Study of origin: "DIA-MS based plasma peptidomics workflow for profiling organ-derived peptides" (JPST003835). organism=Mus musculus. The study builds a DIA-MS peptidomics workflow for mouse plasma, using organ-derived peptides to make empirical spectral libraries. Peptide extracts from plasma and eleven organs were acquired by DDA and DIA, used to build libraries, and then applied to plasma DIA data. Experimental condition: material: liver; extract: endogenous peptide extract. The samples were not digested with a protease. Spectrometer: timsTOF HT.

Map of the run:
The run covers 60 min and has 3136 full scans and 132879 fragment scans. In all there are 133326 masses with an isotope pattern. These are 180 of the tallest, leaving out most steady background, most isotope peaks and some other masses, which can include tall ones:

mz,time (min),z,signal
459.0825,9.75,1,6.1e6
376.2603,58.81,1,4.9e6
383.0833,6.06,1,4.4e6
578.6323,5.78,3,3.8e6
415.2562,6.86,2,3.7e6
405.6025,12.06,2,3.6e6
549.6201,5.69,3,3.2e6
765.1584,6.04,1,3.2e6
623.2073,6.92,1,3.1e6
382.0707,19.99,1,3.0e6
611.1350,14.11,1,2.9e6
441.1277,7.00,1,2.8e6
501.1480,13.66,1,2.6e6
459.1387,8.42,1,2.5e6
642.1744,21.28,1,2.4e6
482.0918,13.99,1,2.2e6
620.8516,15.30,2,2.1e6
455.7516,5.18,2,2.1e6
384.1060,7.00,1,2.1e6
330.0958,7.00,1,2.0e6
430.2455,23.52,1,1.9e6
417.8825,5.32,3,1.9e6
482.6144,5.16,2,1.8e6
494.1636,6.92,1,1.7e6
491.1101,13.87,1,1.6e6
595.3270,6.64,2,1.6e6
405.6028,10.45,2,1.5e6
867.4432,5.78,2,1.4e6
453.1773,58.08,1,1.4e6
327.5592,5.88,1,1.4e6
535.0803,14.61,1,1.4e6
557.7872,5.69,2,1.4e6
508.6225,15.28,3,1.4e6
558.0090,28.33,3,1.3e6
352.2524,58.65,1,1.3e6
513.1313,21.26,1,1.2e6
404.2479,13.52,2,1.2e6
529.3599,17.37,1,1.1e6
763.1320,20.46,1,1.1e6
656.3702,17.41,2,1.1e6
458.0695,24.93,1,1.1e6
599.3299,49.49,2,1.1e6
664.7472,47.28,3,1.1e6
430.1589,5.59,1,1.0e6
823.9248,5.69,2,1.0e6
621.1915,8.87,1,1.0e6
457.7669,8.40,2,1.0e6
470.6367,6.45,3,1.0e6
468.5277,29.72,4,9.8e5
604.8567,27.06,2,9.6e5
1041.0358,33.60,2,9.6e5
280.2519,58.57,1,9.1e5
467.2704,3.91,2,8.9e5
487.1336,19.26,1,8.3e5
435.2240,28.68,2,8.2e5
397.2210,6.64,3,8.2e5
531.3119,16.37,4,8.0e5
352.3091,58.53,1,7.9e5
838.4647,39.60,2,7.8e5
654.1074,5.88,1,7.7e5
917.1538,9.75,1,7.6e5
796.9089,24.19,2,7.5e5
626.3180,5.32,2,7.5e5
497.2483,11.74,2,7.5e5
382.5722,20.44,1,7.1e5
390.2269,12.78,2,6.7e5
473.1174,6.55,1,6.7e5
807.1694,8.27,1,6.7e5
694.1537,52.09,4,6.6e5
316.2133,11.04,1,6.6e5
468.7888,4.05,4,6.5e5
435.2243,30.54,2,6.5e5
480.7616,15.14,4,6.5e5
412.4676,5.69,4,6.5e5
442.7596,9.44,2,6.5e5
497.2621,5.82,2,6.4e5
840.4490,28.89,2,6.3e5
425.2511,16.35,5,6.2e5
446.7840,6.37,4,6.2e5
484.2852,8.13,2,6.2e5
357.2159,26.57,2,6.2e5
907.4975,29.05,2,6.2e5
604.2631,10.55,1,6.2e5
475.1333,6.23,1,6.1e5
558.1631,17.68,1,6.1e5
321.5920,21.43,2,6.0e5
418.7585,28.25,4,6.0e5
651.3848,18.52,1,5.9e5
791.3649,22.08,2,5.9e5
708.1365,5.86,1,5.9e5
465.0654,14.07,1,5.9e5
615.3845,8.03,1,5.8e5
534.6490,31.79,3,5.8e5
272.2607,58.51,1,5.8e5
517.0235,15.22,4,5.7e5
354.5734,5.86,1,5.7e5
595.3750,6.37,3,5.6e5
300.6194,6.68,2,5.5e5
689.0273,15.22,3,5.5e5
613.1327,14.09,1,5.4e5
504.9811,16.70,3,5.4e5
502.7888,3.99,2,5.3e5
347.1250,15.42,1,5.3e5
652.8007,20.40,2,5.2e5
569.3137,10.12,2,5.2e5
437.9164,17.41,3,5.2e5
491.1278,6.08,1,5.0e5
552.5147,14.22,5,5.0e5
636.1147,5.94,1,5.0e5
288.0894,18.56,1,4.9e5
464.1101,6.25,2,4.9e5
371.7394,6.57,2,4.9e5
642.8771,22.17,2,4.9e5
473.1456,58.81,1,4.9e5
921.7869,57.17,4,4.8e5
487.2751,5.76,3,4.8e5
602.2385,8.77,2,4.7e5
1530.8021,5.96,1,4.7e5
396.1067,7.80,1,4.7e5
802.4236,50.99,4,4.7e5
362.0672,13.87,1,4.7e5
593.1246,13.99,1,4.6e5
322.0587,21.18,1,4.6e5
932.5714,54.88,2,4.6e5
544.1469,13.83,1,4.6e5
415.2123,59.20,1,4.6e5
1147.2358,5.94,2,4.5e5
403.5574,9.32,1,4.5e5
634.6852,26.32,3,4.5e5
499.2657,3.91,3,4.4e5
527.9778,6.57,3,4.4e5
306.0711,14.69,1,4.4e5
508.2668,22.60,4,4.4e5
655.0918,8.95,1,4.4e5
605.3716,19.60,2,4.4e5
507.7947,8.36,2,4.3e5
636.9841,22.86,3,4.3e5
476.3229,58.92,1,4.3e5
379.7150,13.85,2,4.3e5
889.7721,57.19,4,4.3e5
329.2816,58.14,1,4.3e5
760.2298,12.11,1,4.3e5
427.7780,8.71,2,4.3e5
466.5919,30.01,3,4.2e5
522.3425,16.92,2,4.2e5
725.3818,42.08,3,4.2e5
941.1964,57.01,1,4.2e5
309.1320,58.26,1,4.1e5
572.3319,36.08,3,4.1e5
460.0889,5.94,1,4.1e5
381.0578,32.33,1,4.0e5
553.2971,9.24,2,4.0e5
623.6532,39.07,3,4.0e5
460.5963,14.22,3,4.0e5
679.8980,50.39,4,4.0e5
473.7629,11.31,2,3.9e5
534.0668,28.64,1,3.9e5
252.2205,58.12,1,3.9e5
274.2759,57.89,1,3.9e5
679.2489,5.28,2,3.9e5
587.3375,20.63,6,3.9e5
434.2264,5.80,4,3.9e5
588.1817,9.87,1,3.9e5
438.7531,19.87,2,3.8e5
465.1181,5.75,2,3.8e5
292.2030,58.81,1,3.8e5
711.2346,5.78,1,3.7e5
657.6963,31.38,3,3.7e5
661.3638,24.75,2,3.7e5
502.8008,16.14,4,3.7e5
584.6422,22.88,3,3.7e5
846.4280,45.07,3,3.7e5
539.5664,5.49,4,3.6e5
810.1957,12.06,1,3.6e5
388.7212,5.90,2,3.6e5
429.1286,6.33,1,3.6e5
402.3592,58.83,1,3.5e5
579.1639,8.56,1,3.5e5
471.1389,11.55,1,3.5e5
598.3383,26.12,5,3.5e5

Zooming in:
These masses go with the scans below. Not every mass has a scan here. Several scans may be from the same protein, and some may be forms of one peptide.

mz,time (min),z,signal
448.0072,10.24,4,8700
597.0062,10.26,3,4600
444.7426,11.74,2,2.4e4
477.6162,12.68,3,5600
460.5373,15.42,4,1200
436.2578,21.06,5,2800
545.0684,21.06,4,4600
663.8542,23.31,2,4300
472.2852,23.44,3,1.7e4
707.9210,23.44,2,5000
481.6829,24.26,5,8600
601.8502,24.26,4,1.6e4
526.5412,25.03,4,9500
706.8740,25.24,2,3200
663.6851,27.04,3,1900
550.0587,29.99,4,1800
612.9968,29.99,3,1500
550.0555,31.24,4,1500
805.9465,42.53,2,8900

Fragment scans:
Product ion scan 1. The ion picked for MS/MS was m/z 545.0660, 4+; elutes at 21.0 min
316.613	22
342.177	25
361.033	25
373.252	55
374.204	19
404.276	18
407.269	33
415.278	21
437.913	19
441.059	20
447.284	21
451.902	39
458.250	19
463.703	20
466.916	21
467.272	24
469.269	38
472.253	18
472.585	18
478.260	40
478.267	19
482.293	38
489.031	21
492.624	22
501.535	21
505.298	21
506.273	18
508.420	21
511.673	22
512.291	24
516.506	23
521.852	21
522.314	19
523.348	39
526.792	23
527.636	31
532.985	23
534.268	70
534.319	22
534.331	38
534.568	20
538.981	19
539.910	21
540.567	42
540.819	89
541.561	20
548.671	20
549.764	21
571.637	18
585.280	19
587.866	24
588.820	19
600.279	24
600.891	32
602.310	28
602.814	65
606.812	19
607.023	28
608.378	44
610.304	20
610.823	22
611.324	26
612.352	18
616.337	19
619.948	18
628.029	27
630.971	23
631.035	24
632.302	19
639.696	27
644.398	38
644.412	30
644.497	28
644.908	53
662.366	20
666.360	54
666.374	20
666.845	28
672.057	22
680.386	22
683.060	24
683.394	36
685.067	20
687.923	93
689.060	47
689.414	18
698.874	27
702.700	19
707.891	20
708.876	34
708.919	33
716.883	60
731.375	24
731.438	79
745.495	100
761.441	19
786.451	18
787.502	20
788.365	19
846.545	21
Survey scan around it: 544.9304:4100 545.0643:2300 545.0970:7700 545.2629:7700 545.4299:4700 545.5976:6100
Ion assignments:
mz,ion
407.269,y3+
745.495,y6+
373.252,y6++
846.545,y7+
523.348,y9++
587.866,y10++
708.919,y12++
548.671,y14+++
534.268,b4+
662.366,b5+
761.441,b6+
602.310,b10++
666.360,b11++
716.883,b12++
478.260,b12+++
506.273,a4+
540.567,p-H2O++++
540.819,p-NH3++++
342.177,int VQN
ID: RVYDKVQNEAKTPLKKFL (99%)
From: Long-chain-fatty-acid--CoA ligase 5 (Acsl5, Q8JZR0)

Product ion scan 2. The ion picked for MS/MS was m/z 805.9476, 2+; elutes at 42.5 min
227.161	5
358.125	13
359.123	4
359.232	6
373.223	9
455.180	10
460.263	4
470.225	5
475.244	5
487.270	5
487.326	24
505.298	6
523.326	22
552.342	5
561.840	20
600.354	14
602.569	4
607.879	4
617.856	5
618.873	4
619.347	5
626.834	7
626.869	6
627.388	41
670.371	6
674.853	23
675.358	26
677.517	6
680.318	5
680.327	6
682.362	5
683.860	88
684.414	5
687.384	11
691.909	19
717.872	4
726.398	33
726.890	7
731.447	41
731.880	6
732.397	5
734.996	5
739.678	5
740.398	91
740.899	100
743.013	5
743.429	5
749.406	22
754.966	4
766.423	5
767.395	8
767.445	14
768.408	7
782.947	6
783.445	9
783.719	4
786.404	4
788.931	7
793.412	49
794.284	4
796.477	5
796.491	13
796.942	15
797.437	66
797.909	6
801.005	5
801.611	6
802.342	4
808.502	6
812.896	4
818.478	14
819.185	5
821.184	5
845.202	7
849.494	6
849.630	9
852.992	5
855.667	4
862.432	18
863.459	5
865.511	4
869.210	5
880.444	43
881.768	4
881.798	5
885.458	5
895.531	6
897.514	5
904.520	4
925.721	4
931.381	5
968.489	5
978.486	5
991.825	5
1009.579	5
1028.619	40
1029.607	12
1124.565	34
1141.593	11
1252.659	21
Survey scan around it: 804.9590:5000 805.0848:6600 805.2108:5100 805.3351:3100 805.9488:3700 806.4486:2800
Ion assignments:
mz,ion
359.232,y3+
487.326,y4+
731.447,y6+
818.478,y7+
1028.619,y9+
627.388,y11++
691.909,y12++
358.125,b3+
455.180,b4+
680.327,b6+
793.412,b7+
880.444,b8+
1124.565,b10+
1252.659,b11+
626.834,b11++
683.860,b12++
740.398,b13++
618.873,y11-NH3++
862.432,b8-H2O+
674.853,b12-H2O++
731.880,b13-NH3++
796.942,p-H2O++
797.437,p-NH3++
373.223,int PFK
470.225,int DEPK
487.270,int PFKN
523.326,int PKPIS
600.354,int PFKNL
675.358,b12-H2O++ isotope
740.899,b13++ isotope
ID: (+42.01)-ADEPKPISPFKNLL (99%)
From: Mitochondrial carnitine/acylcarnitine carrier protein (Slc25a20, Q9Z2Z6)

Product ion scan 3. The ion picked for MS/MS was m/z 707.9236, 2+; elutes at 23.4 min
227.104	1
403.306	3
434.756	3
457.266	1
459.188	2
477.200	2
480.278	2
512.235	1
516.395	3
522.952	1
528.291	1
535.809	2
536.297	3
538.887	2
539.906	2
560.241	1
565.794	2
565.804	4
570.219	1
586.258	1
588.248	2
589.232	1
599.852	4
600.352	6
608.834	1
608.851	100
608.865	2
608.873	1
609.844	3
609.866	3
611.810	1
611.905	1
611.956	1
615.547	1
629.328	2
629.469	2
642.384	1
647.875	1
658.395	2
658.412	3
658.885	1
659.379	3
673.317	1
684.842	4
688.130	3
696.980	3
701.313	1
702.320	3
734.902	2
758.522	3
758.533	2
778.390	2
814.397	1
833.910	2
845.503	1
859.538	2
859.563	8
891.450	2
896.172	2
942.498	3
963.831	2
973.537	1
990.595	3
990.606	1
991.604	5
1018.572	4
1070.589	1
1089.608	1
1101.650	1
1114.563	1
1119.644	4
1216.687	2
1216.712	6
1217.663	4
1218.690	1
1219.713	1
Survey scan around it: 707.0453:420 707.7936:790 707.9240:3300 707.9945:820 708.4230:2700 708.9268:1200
Ion assignments:
mz,ion
403.306,y3+
516.395,y4+
629.469,y5+
758.522,y6+
859.563,y7+
990.606,y8+
1119.644,y9+
1216.687,y10+
608.851,y10++
658.395,y11++
1101.650,y9-H2O+
599.852,y10-H2O++
227.104,int PE
457.266,int TEIL
600.352,y10-H2O++ isotope
ID: VVPEMTEILKKK (99%)
From: Electron transfer flavoprotein subunit alpha, mitochondrial (Etfa, Q99LC5)

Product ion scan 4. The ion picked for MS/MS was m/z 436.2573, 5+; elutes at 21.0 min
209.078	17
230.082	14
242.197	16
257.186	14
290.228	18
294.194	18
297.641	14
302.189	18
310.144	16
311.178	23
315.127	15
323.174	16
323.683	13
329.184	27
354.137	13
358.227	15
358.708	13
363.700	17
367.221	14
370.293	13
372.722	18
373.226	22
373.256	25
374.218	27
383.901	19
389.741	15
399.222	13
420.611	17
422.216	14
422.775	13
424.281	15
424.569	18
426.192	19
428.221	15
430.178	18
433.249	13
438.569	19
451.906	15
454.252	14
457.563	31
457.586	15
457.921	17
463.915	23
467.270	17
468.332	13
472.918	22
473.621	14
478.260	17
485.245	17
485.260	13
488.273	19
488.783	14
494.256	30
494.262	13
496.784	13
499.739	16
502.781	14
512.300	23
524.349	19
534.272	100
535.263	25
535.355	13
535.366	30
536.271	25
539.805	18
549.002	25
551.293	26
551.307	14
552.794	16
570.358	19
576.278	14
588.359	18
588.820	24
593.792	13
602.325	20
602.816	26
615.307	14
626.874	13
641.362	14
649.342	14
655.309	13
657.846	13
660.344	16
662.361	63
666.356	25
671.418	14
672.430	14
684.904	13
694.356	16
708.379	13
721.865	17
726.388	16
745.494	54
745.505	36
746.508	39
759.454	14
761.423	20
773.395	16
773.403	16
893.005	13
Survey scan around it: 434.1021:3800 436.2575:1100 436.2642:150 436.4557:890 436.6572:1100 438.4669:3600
The same neutral mass as scan 1, at another charge and at about the same time. Recurring here: scan 1's b4+, b5+, b6+, b11++, b12+++, y6+ and y6++.
Ion assignments:
mz,ion
535.355,y4+
745.494,y6+
373.256,y6++
641.362,y16+++
534.272,b4+
662.361,b5+
761.423,b6+
666.356,b11++
478.260,b12+++
323.174,b5-NH3++
593.792,b10-NH3++
657.846,b11-NH3++
708.379,b12-NH3++
ID: RVYDKVQNEAKTPLKKFL (90%)
From: Long-chain-fatty-acid--CoA ligase 5 (Acsl5, Q8JZR0)

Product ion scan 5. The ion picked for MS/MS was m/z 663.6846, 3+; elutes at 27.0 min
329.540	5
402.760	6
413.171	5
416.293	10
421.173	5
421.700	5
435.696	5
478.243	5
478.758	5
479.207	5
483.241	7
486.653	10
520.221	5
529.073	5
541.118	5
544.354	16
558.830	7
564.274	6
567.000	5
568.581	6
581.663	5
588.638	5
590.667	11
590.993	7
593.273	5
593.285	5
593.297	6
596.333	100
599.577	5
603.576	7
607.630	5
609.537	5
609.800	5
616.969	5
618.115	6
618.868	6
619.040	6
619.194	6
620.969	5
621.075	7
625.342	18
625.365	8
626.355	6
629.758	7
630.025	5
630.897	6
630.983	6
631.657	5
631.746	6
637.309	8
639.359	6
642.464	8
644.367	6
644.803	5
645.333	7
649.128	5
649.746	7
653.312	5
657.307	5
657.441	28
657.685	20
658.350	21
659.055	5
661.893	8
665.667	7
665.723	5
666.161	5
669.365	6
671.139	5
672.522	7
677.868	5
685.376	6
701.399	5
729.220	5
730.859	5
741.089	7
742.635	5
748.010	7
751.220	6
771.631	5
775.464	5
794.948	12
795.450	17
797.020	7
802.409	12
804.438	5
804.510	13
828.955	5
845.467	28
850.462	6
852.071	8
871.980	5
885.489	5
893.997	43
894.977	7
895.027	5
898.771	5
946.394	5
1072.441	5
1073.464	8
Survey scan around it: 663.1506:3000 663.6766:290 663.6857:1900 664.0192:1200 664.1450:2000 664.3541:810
Ion assignments:
mz,ion
416.293,y3+
544.354,y4+
657.441,y5+
804.510,y6+
402.760,y6++
794.948,y12++
845.467,y13++
893.997,y14++
596.333,y14+++
625.342,y15+++
1072.441,b9+
593.273,b10++
885.489,y14-NH3++
657.685,p-H2O+++
795.450,y12++ isotope
ID: DSPTQEREELFIQKLR (99%)
From: Serine/threonine-protein phosphatase 2A 56 kDa regulatory subunit (Ppp2r5d, Q7TNL5)

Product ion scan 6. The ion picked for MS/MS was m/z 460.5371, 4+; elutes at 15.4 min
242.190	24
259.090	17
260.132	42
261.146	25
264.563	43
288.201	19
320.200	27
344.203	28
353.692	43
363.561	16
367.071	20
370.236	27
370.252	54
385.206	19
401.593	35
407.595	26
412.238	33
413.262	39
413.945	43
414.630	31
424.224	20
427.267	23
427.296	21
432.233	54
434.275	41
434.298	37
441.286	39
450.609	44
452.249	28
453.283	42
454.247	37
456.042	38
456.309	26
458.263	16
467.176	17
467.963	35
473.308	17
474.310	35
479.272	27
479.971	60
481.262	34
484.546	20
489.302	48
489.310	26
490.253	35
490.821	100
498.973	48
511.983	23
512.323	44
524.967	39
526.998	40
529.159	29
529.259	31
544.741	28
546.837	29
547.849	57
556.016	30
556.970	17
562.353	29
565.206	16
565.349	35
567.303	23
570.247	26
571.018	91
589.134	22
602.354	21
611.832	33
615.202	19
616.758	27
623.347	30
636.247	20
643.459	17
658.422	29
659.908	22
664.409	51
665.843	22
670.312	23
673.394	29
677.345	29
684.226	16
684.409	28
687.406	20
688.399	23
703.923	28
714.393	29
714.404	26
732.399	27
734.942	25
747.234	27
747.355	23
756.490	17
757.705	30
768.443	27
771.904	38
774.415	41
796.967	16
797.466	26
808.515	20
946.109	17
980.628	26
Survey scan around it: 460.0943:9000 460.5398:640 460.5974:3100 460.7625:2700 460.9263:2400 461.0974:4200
Ion assignments:
mz,ion
473.308,y4+
602.354,y5+
370.236,b6++
434.275,b7++
980.628,b8+
490.821,b8++
370.252,b9+++
413.262,b10+++
489.302,b12+++
526.998,b13+++
ID: RRLLAEKLKEEVINK (55%)
From: Cilia- and flagella-associated protein 36 (Cfap36, Q8C6E0), if the peptide is right

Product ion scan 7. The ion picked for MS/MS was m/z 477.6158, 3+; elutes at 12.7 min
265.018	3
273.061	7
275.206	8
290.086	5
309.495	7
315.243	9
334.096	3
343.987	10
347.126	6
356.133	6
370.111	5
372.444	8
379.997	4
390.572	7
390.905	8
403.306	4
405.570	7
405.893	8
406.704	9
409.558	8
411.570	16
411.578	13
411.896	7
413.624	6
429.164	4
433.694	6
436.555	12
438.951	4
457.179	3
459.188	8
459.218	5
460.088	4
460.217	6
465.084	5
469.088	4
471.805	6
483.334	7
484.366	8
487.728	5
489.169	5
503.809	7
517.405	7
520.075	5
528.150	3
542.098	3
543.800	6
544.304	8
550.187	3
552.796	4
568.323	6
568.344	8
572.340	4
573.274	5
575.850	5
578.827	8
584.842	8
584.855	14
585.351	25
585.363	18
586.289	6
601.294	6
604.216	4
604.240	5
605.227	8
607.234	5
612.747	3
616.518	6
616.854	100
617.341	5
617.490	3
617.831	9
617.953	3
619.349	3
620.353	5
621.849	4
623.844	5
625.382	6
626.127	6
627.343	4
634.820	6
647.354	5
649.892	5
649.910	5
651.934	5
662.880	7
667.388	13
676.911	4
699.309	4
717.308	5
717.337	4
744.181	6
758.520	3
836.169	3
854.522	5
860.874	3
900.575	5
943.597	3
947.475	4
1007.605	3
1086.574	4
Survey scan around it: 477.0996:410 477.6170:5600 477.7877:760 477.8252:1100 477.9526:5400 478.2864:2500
Relative to scan 3, the neutral mass is about 15.99 Da heavier. The peaks in common include that scan's y3+ and y6+. Moved by the same mass, divided by the ion's charge: that scan's y10++ to 616.854.
Ion assignments:
mz,ion
275.206,y2+
403.306,y3+
315.243,y5++
758.520,y6+
503.809,y8++
568.323,y9++
616.854,y10++
411.570,y10+++
578.827,b10++
471.805,y8-CH4SO++
584.855,y10-CH4SO++
ID: VVPEM(+15.99)TEILKKK (99%)
From: Electron transfer flavoprotein subunit alpha, mitochondrial (Etfa, Q99LC5)

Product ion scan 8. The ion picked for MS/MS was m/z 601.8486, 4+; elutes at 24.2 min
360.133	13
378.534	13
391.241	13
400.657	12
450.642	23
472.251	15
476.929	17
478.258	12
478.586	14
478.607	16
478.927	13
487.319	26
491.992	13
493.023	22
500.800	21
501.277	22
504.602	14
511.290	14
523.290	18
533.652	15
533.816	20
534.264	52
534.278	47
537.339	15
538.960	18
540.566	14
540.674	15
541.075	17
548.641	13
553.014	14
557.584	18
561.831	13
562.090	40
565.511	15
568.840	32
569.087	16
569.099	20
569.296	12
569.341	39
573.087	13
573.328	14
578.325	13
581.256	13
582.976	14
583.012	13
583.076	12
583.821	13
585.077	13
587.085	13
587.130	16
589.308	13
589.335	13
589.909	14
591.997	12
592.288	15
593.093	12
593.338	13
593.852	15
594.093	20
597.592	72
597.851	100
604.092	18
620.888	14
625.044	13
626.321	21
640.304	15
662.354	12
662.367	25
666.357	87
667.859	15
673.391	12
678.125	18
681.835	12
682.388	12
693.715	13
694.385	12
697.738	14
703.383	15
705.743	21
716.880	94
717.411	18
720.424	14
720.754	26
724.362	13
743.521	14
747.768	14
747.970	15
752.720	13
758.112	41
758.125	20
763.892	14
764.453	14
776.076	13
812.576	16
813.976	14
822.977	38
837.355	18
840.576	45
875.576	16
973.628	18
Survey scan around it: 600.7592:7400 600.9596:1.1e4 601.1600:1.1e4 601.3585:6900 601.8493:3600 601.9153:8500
Against scan 4, this peptide measures about 227.12 Da heavier. Recurring here: that scan's b4+, b5+, b11++ and b12+++.
Ion assignments:
mz,ion
875.576,y7+
537.339,y9++
534.264,b4+
662.367,b5+
666.357,b11++
716.880,b12++
478.258,b12+++
720.424,b18+++
758.112,b19+++
813.976,y14-NH3++
391.241,a3+
597.592,p-NH3++++
720.754,b18+++ isotope
ID: RVYDKVQNEAKTPLKKFLLN (90%)
From: Long-chain-fatty-acid--CoA ligase 5 (Acsl5, Q8JZR0)

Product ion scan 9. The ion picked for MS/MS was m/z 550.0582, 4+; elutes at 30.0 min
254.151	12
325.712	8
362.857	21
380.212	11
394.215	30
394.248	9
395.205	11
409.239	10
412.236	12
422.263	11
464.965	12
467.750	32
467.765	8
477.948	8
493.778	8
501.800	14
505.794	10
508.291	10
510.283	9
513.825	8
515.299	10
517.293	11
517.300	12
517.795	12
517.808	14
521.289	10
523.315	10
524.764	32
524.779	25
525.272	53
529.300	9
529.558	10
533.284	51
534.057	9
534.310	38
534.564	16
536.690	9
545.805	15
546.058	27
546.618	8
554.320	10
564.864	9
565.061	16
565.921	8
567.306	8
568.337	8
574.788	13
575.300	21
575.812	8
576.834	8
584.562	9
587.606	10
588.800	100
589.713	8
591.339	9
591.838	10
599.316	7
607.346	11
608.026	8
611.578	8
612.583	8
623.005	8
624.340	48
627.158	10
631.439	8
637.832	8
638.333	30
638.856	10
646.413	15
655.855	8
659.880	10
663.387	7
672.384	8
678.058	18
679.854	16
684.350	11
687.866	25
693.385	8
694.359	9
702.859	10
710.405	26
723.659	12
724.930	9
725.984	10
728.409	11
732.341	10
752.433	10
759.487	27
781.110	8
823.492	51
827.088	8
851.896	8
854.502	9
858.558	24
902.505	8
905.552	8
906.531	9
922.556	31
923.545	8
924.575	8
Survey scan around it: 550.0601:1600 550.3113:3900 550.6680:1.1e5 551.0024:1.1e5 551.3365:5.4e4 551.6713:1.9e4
Ion assignments:
mz,ion
710.405,y5+
823.492,y6+
922.556,y7+
394.215,b7++
467.750,b8++
524.764,b9++
588.800,b10++
638.333,b11++
687.866,b12++
591.339,b15+++
678.058,b17+++
693.385,y5-NH3+
759.487,y6-CH4SO+
858.558,y7-CH4SO+
534.057,p-CH4SO++++
545.805,p-NH3++++
546.058,p-NH3++++ isotope
ID: ARRTNSTFNQVVLKRLFM(+15.99) (99%)
From: Large ribosomal subunit protein eL18 (Rpl18, P35980)

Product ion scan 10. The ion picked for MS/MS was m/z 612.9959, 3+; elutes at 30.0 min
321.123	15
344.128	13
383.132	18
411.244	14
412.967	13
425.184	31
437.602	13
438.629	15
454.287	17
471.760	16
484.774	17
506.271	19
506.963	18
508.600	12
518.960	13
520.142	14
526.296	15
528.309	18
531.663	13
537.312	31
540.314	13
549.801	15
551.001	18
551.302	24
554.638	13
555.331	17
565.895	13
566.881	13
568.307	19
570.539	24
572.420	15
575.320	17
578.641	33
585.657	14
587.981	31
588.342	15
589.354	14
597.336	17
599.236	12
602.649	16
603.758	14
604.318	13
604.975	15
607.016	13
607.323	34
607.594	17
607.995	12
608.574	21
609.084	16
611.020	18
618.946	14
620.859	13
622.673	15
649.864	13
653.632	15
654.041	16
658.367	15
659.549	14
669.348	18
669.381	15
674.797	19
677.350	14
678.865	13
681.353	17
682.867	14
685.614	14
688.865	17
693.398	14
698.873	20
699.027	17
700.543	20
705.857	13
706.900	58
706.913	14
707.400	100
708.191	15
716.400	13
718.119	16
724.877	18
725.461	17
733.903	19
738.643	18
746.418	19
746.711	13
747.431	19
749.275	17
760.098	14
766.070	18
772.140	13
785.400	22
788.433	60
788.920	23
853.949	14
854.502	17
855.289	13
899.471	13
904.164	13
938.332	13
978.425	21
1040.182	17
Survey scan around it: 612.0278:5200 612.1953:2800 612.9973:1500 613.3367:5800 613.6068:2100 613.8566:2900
Ion assignments:
mz,ion
746.418,y6+
658.367,y11++
706.900,y12++
788.433,y13++
425.184,b3+
471.760,y8-NH3++
649.864,y11-NH3++
607.323,p-NH3+++
ID: NFYPKDINVKWKIDG (90%)
From: Immunoglobulin kappa constant (Igkc, P01837)

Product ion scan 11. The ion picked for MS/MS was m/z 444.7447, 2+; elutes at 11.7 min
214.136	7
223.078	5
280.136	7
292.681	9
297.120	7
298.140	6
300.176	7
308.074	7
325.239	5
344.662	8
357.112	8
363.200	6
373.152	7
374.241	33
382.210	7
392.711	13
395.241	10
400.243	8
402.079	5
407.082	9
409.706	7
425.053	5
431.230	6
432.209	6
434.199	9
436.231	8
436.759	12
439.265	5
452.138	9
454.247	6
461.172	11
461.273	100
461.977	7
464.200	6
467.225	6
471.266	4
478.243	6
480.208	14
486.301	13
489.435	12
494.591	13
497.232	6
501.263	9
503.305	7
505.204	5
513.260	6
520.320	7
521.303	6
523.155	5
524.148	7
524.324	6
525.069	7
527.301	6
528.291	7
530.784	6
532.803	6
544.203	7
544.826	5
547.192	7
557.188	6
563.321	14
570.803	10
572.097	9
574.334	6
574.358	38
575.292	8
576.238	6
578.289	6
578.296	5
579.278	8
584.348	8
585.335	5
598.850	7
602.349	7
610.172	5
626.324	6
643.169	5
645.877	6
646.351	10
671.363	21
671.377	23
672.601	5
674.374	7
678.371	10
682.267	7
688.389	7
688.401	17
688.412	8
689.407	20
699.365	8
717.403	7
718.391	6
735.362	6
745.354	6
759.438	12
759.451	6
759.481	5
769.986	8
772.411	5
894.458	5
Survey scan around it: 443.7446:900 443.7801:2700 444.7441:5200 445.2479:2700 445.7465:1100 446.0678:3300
Ion assignments:
mz,ion
374.241,y3+
461.273,y4+
574.358,y5+
688.401,y6+
759.438,y7+
671.377,y6-NH3+
297.120,b3-H2O+
497.232,b5-H2O+
436.231,p-NH3++
ID: EANLSNLK (95%)
From: Proteasome activator complex subunit 1 (Psme1, P97371)

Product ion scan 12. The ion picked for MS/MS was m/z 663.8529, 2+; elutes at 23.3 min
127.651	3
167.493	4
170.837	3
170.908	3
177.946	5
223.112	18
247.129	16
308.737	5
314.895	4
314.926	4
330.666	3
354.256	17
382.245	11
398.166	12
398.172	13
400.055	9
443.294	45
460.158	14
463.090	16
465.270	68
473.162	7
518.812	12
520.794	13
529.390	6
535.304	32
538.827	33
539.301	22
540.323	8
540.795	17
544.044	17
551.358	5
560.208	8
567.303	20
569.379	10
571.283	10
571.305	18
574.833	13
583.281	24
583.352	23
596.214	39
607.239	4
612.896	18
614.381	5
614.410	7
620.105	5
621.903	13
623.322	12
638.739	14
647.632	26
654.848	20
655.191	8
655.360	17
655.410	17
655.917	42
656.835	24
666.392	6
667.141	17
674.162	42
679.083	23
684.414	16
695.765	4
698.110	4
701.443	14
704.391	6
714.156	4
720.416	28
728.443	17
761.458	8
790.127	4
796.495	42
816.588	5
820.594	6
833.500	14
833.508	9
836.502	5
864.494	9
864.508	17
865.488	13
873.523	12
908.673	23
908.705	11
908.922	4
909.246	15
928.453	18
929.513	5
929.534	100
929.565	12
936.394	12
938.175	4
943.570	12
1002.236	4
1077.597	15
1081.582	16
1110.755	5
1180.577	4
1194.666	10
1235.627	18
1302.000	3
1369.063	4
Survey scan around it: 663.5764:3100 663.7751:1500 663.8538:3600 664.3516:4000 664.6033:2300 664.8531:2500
Ion assignments: none
ID: none found

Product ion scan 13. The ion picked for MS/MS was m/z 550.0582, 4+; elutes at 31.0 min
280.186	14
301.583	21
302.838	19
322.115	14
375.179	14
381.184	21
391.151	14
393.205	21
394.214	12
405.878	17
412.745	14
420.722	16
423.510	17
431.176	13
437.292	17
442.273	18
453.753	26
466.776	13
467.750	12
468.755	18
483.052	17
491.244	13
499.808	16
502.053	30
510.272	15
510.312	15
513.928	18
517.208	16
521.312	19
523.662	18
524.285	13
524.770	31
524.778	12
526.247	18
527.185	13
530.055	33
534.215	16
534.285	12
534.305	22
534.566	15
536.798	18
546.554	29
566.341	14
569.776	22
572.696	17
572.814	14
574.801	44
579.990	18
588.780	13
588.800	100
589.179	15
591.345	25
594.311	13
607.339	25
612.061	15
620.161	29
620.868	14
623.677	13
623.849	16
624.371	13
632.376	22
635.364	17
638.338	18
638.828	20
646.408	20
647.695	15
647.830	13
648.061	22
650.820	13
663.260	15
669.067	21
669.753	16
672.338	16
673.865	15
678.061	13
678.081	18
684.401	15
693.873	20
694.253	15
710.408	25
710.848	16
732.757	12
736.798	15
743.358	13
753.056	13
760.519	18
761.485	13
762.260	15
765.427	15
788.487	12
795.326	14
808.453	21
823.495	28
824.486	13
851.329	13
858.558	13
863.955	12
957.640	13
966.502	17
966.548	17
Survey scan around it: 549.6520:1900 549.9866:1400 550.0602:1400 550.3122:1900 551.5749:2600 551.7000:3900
The same precursor as scan 9. Shared peaks include that scan's b8++, b9++, b10++, b11++, b15+++, b17+++, y5+ and y6+.
Ion assignments:
mz,ion
710.408,y5+
823.495,y6+
632.376,y10++
394.214,b7++
467.750,b8++
524.770,b9++
588.800,b10++
638.338,b11++
808.453,b14++
591.345,b15+++
678.061,b17+++
646.408,y5-CH4SO+
858.558,y7-CH4SO+
623.849,y10-NH3++
ID: ARRTNSTFNQVVLKRLFM(+15.99) (99%)
From: Large ribosomal subunit protein eL18 (Rpl18, P35980)

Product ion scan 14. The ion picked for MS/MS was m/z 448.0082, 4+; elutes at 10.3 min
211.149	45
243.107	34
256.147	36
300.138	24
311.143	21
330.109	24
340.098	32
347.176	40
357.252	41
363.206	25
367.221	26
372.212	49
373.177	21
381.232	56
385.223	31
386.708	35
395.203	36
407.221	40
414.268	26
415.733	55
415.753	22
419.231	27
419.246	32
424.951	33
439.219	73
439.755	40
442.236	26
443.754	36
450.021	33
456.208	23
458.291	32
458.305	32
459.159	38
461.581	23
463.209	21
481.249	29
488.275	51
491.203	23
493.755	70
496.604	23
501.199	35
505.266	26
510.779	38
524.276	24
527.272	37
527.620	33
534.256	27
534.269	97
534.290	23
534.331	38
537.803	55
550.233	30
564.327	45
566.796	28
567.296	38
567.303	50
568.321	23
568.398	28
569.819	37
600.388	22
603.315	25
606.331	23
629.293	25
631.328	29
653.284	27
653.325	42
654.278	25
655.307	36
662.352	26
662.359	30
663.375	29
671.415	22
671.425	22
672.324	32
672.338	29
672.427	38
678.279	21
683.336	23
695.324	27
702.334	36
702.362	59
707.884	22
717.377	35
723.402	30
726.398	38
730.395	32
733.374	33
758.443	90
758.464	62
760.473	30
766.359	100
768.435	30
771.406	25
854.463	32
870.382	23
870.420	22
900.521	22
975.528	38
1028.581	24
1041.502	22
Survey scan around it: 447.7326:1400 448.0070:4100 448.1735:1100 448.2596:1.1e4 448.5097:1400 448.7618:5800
Against scan 4, the neutral mass is about 388.25 Da lighter. Shared peaks include that scan's b4+ and b5+. Shifted by that mass: scan 4's y6+ to 357.252 (y3+ here).
Ion assignments:
mz,ion
357.252,y3+
458.291,y4+
900.521,y8+
1028.581,y9+
564.327,y10++
419.246,b3+
534.269,b4+
662.359,b5+
566.796,b9++
385.223,y7-NH3++
372.212,b6-H2O++
493.755,b8-NH3++
707.884,b12-H2O++
443.754,p-NH3++++
567.296,b9++ isotope
ID: RVYDKVQNEAKTPLK (99%)
From: Long-chain-fatty-acid--CoA ligase 5 (Acsl5, Q8JZR0)

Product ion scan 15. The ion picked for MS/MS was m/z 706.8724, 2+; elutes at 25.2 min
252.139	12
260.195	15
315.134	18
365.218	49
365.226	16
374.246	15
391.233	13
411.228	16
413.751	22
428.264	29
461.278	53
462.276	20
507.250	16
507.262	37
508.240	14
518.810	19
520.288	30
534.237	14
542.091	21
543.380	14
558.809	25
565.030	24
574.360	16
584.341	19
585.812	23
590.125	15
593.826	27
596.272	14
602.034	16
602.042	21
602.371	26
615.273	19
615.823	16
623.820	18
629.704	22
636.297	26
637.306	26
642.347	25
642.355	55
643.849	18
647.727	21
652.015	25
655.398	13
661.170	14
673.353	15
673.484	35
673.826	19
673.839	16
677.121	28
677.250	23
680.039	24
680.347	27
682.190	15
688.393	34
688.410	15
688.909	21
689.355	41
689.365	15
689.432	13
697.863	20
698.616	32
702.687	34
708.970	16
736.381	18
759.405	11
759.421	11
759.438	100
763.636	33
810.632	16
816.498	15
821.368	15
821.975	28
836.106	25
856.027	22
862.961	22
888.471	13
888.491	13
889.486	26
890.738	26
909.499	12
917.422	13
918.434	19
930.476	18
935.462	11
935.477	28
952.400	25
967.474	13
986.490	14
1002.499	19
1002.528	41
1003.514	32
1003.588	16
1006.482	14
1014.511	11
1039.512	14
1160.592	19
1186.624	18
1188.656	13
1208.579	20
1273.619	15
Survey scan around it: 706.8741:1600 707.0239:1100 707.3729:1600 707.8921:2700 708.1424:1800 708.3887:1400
Compared with scan 11, this peptide measures about 524.26 Da heavier. Recurring here: scan 11's y3+, y4+, y5+, y6+ and y7+.
Ion assignments:
mz,ion
260.195,y2+
374.246,y3+
461.278,y4+
574.360,y5+
688.393,y6+
759.438,y7+
888.471,y8+
1002.528,y9+
1186.624,y11+
593.826,y11++
642.355,y12++
411.228,b4+
1039.512,b10+
507.262,b5-H2O+
508.240,b5-NH3+
636.297,b6-H2O+
821.368,b8-H2O+
935.462,b9-NH3+
697.863,p-H2O++
315.134,int NEA
ID: EPALNEANLSNLK (99%)
From: Proteasome activator complex subunit 1 (Psme1, P97371)

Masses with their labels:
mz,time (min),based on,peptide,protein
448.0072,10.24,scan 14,RVYDKVQNEAKTPLK,Acsl5
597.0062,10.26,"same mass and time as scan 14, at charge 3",RVYDKVQNEAKTPLK,Acsl5
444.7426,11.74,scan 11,EANLSNLK,Psme1
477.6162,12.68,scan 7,VVPEM(+15.99)TEILKKK,Etfa
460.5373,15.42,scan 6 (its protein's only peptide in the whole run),RRLLAEKLKEEVINK (uncertain),"Cfap36, if the peptide is right (rests on one peptide)"
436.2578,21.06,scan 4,RVYDKVQNEAKTPLKKFL,Acsl5
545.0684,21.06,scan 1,RVYDKVQNEAKTPLKKFL,Acsl5
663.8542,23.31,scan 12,unknown,-
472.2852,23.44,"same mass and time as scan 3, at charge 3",VVPEMTEILKKK,Etfa
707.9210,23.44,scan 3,VVPEMTEILKKK,Etfa
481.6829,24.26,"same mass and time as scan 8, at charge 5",RVYDKVQNEAKTPLKKFLLN,Acsl5
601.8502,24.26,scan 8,RVYDKVQNEAKTPLKKFLLN,Acsl5
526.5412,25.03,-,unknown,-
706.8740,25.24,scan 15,EPALNEANLSNLK,Psme1
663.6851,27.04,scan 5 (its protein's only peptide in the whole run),DSPTQEREELFIQKLR,Ppp2r5d (rests on one peptide)
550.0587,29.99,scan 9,ARRTNSTFNQVVLKRLFM(+15.99),Rpl18
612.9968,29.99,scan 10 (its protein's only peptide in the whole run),NFYPKDINVKWKIDG,Igkc (rests on one peptide)
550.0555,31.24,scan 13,ARRTNSTFNQVVLKRLFM(+15.99),Rpl18
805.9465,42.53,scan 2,(+42.01)-ADEPKPISPFKNLL,Slc25a20

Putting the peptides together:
- Scans 1, 4, 8 and 14: 3 peptides of Long-chain-fatty-acid--CoA ligase 5 (Acsl5, Q8JZR0). These scans cover residues 357-376 of its 683 residues.
- Scans 11 and 15: 2 peptides of Proteasome activator complex subunit 1 (Psme1, P97371). These scans cover residues 46-58 of its 249 residues.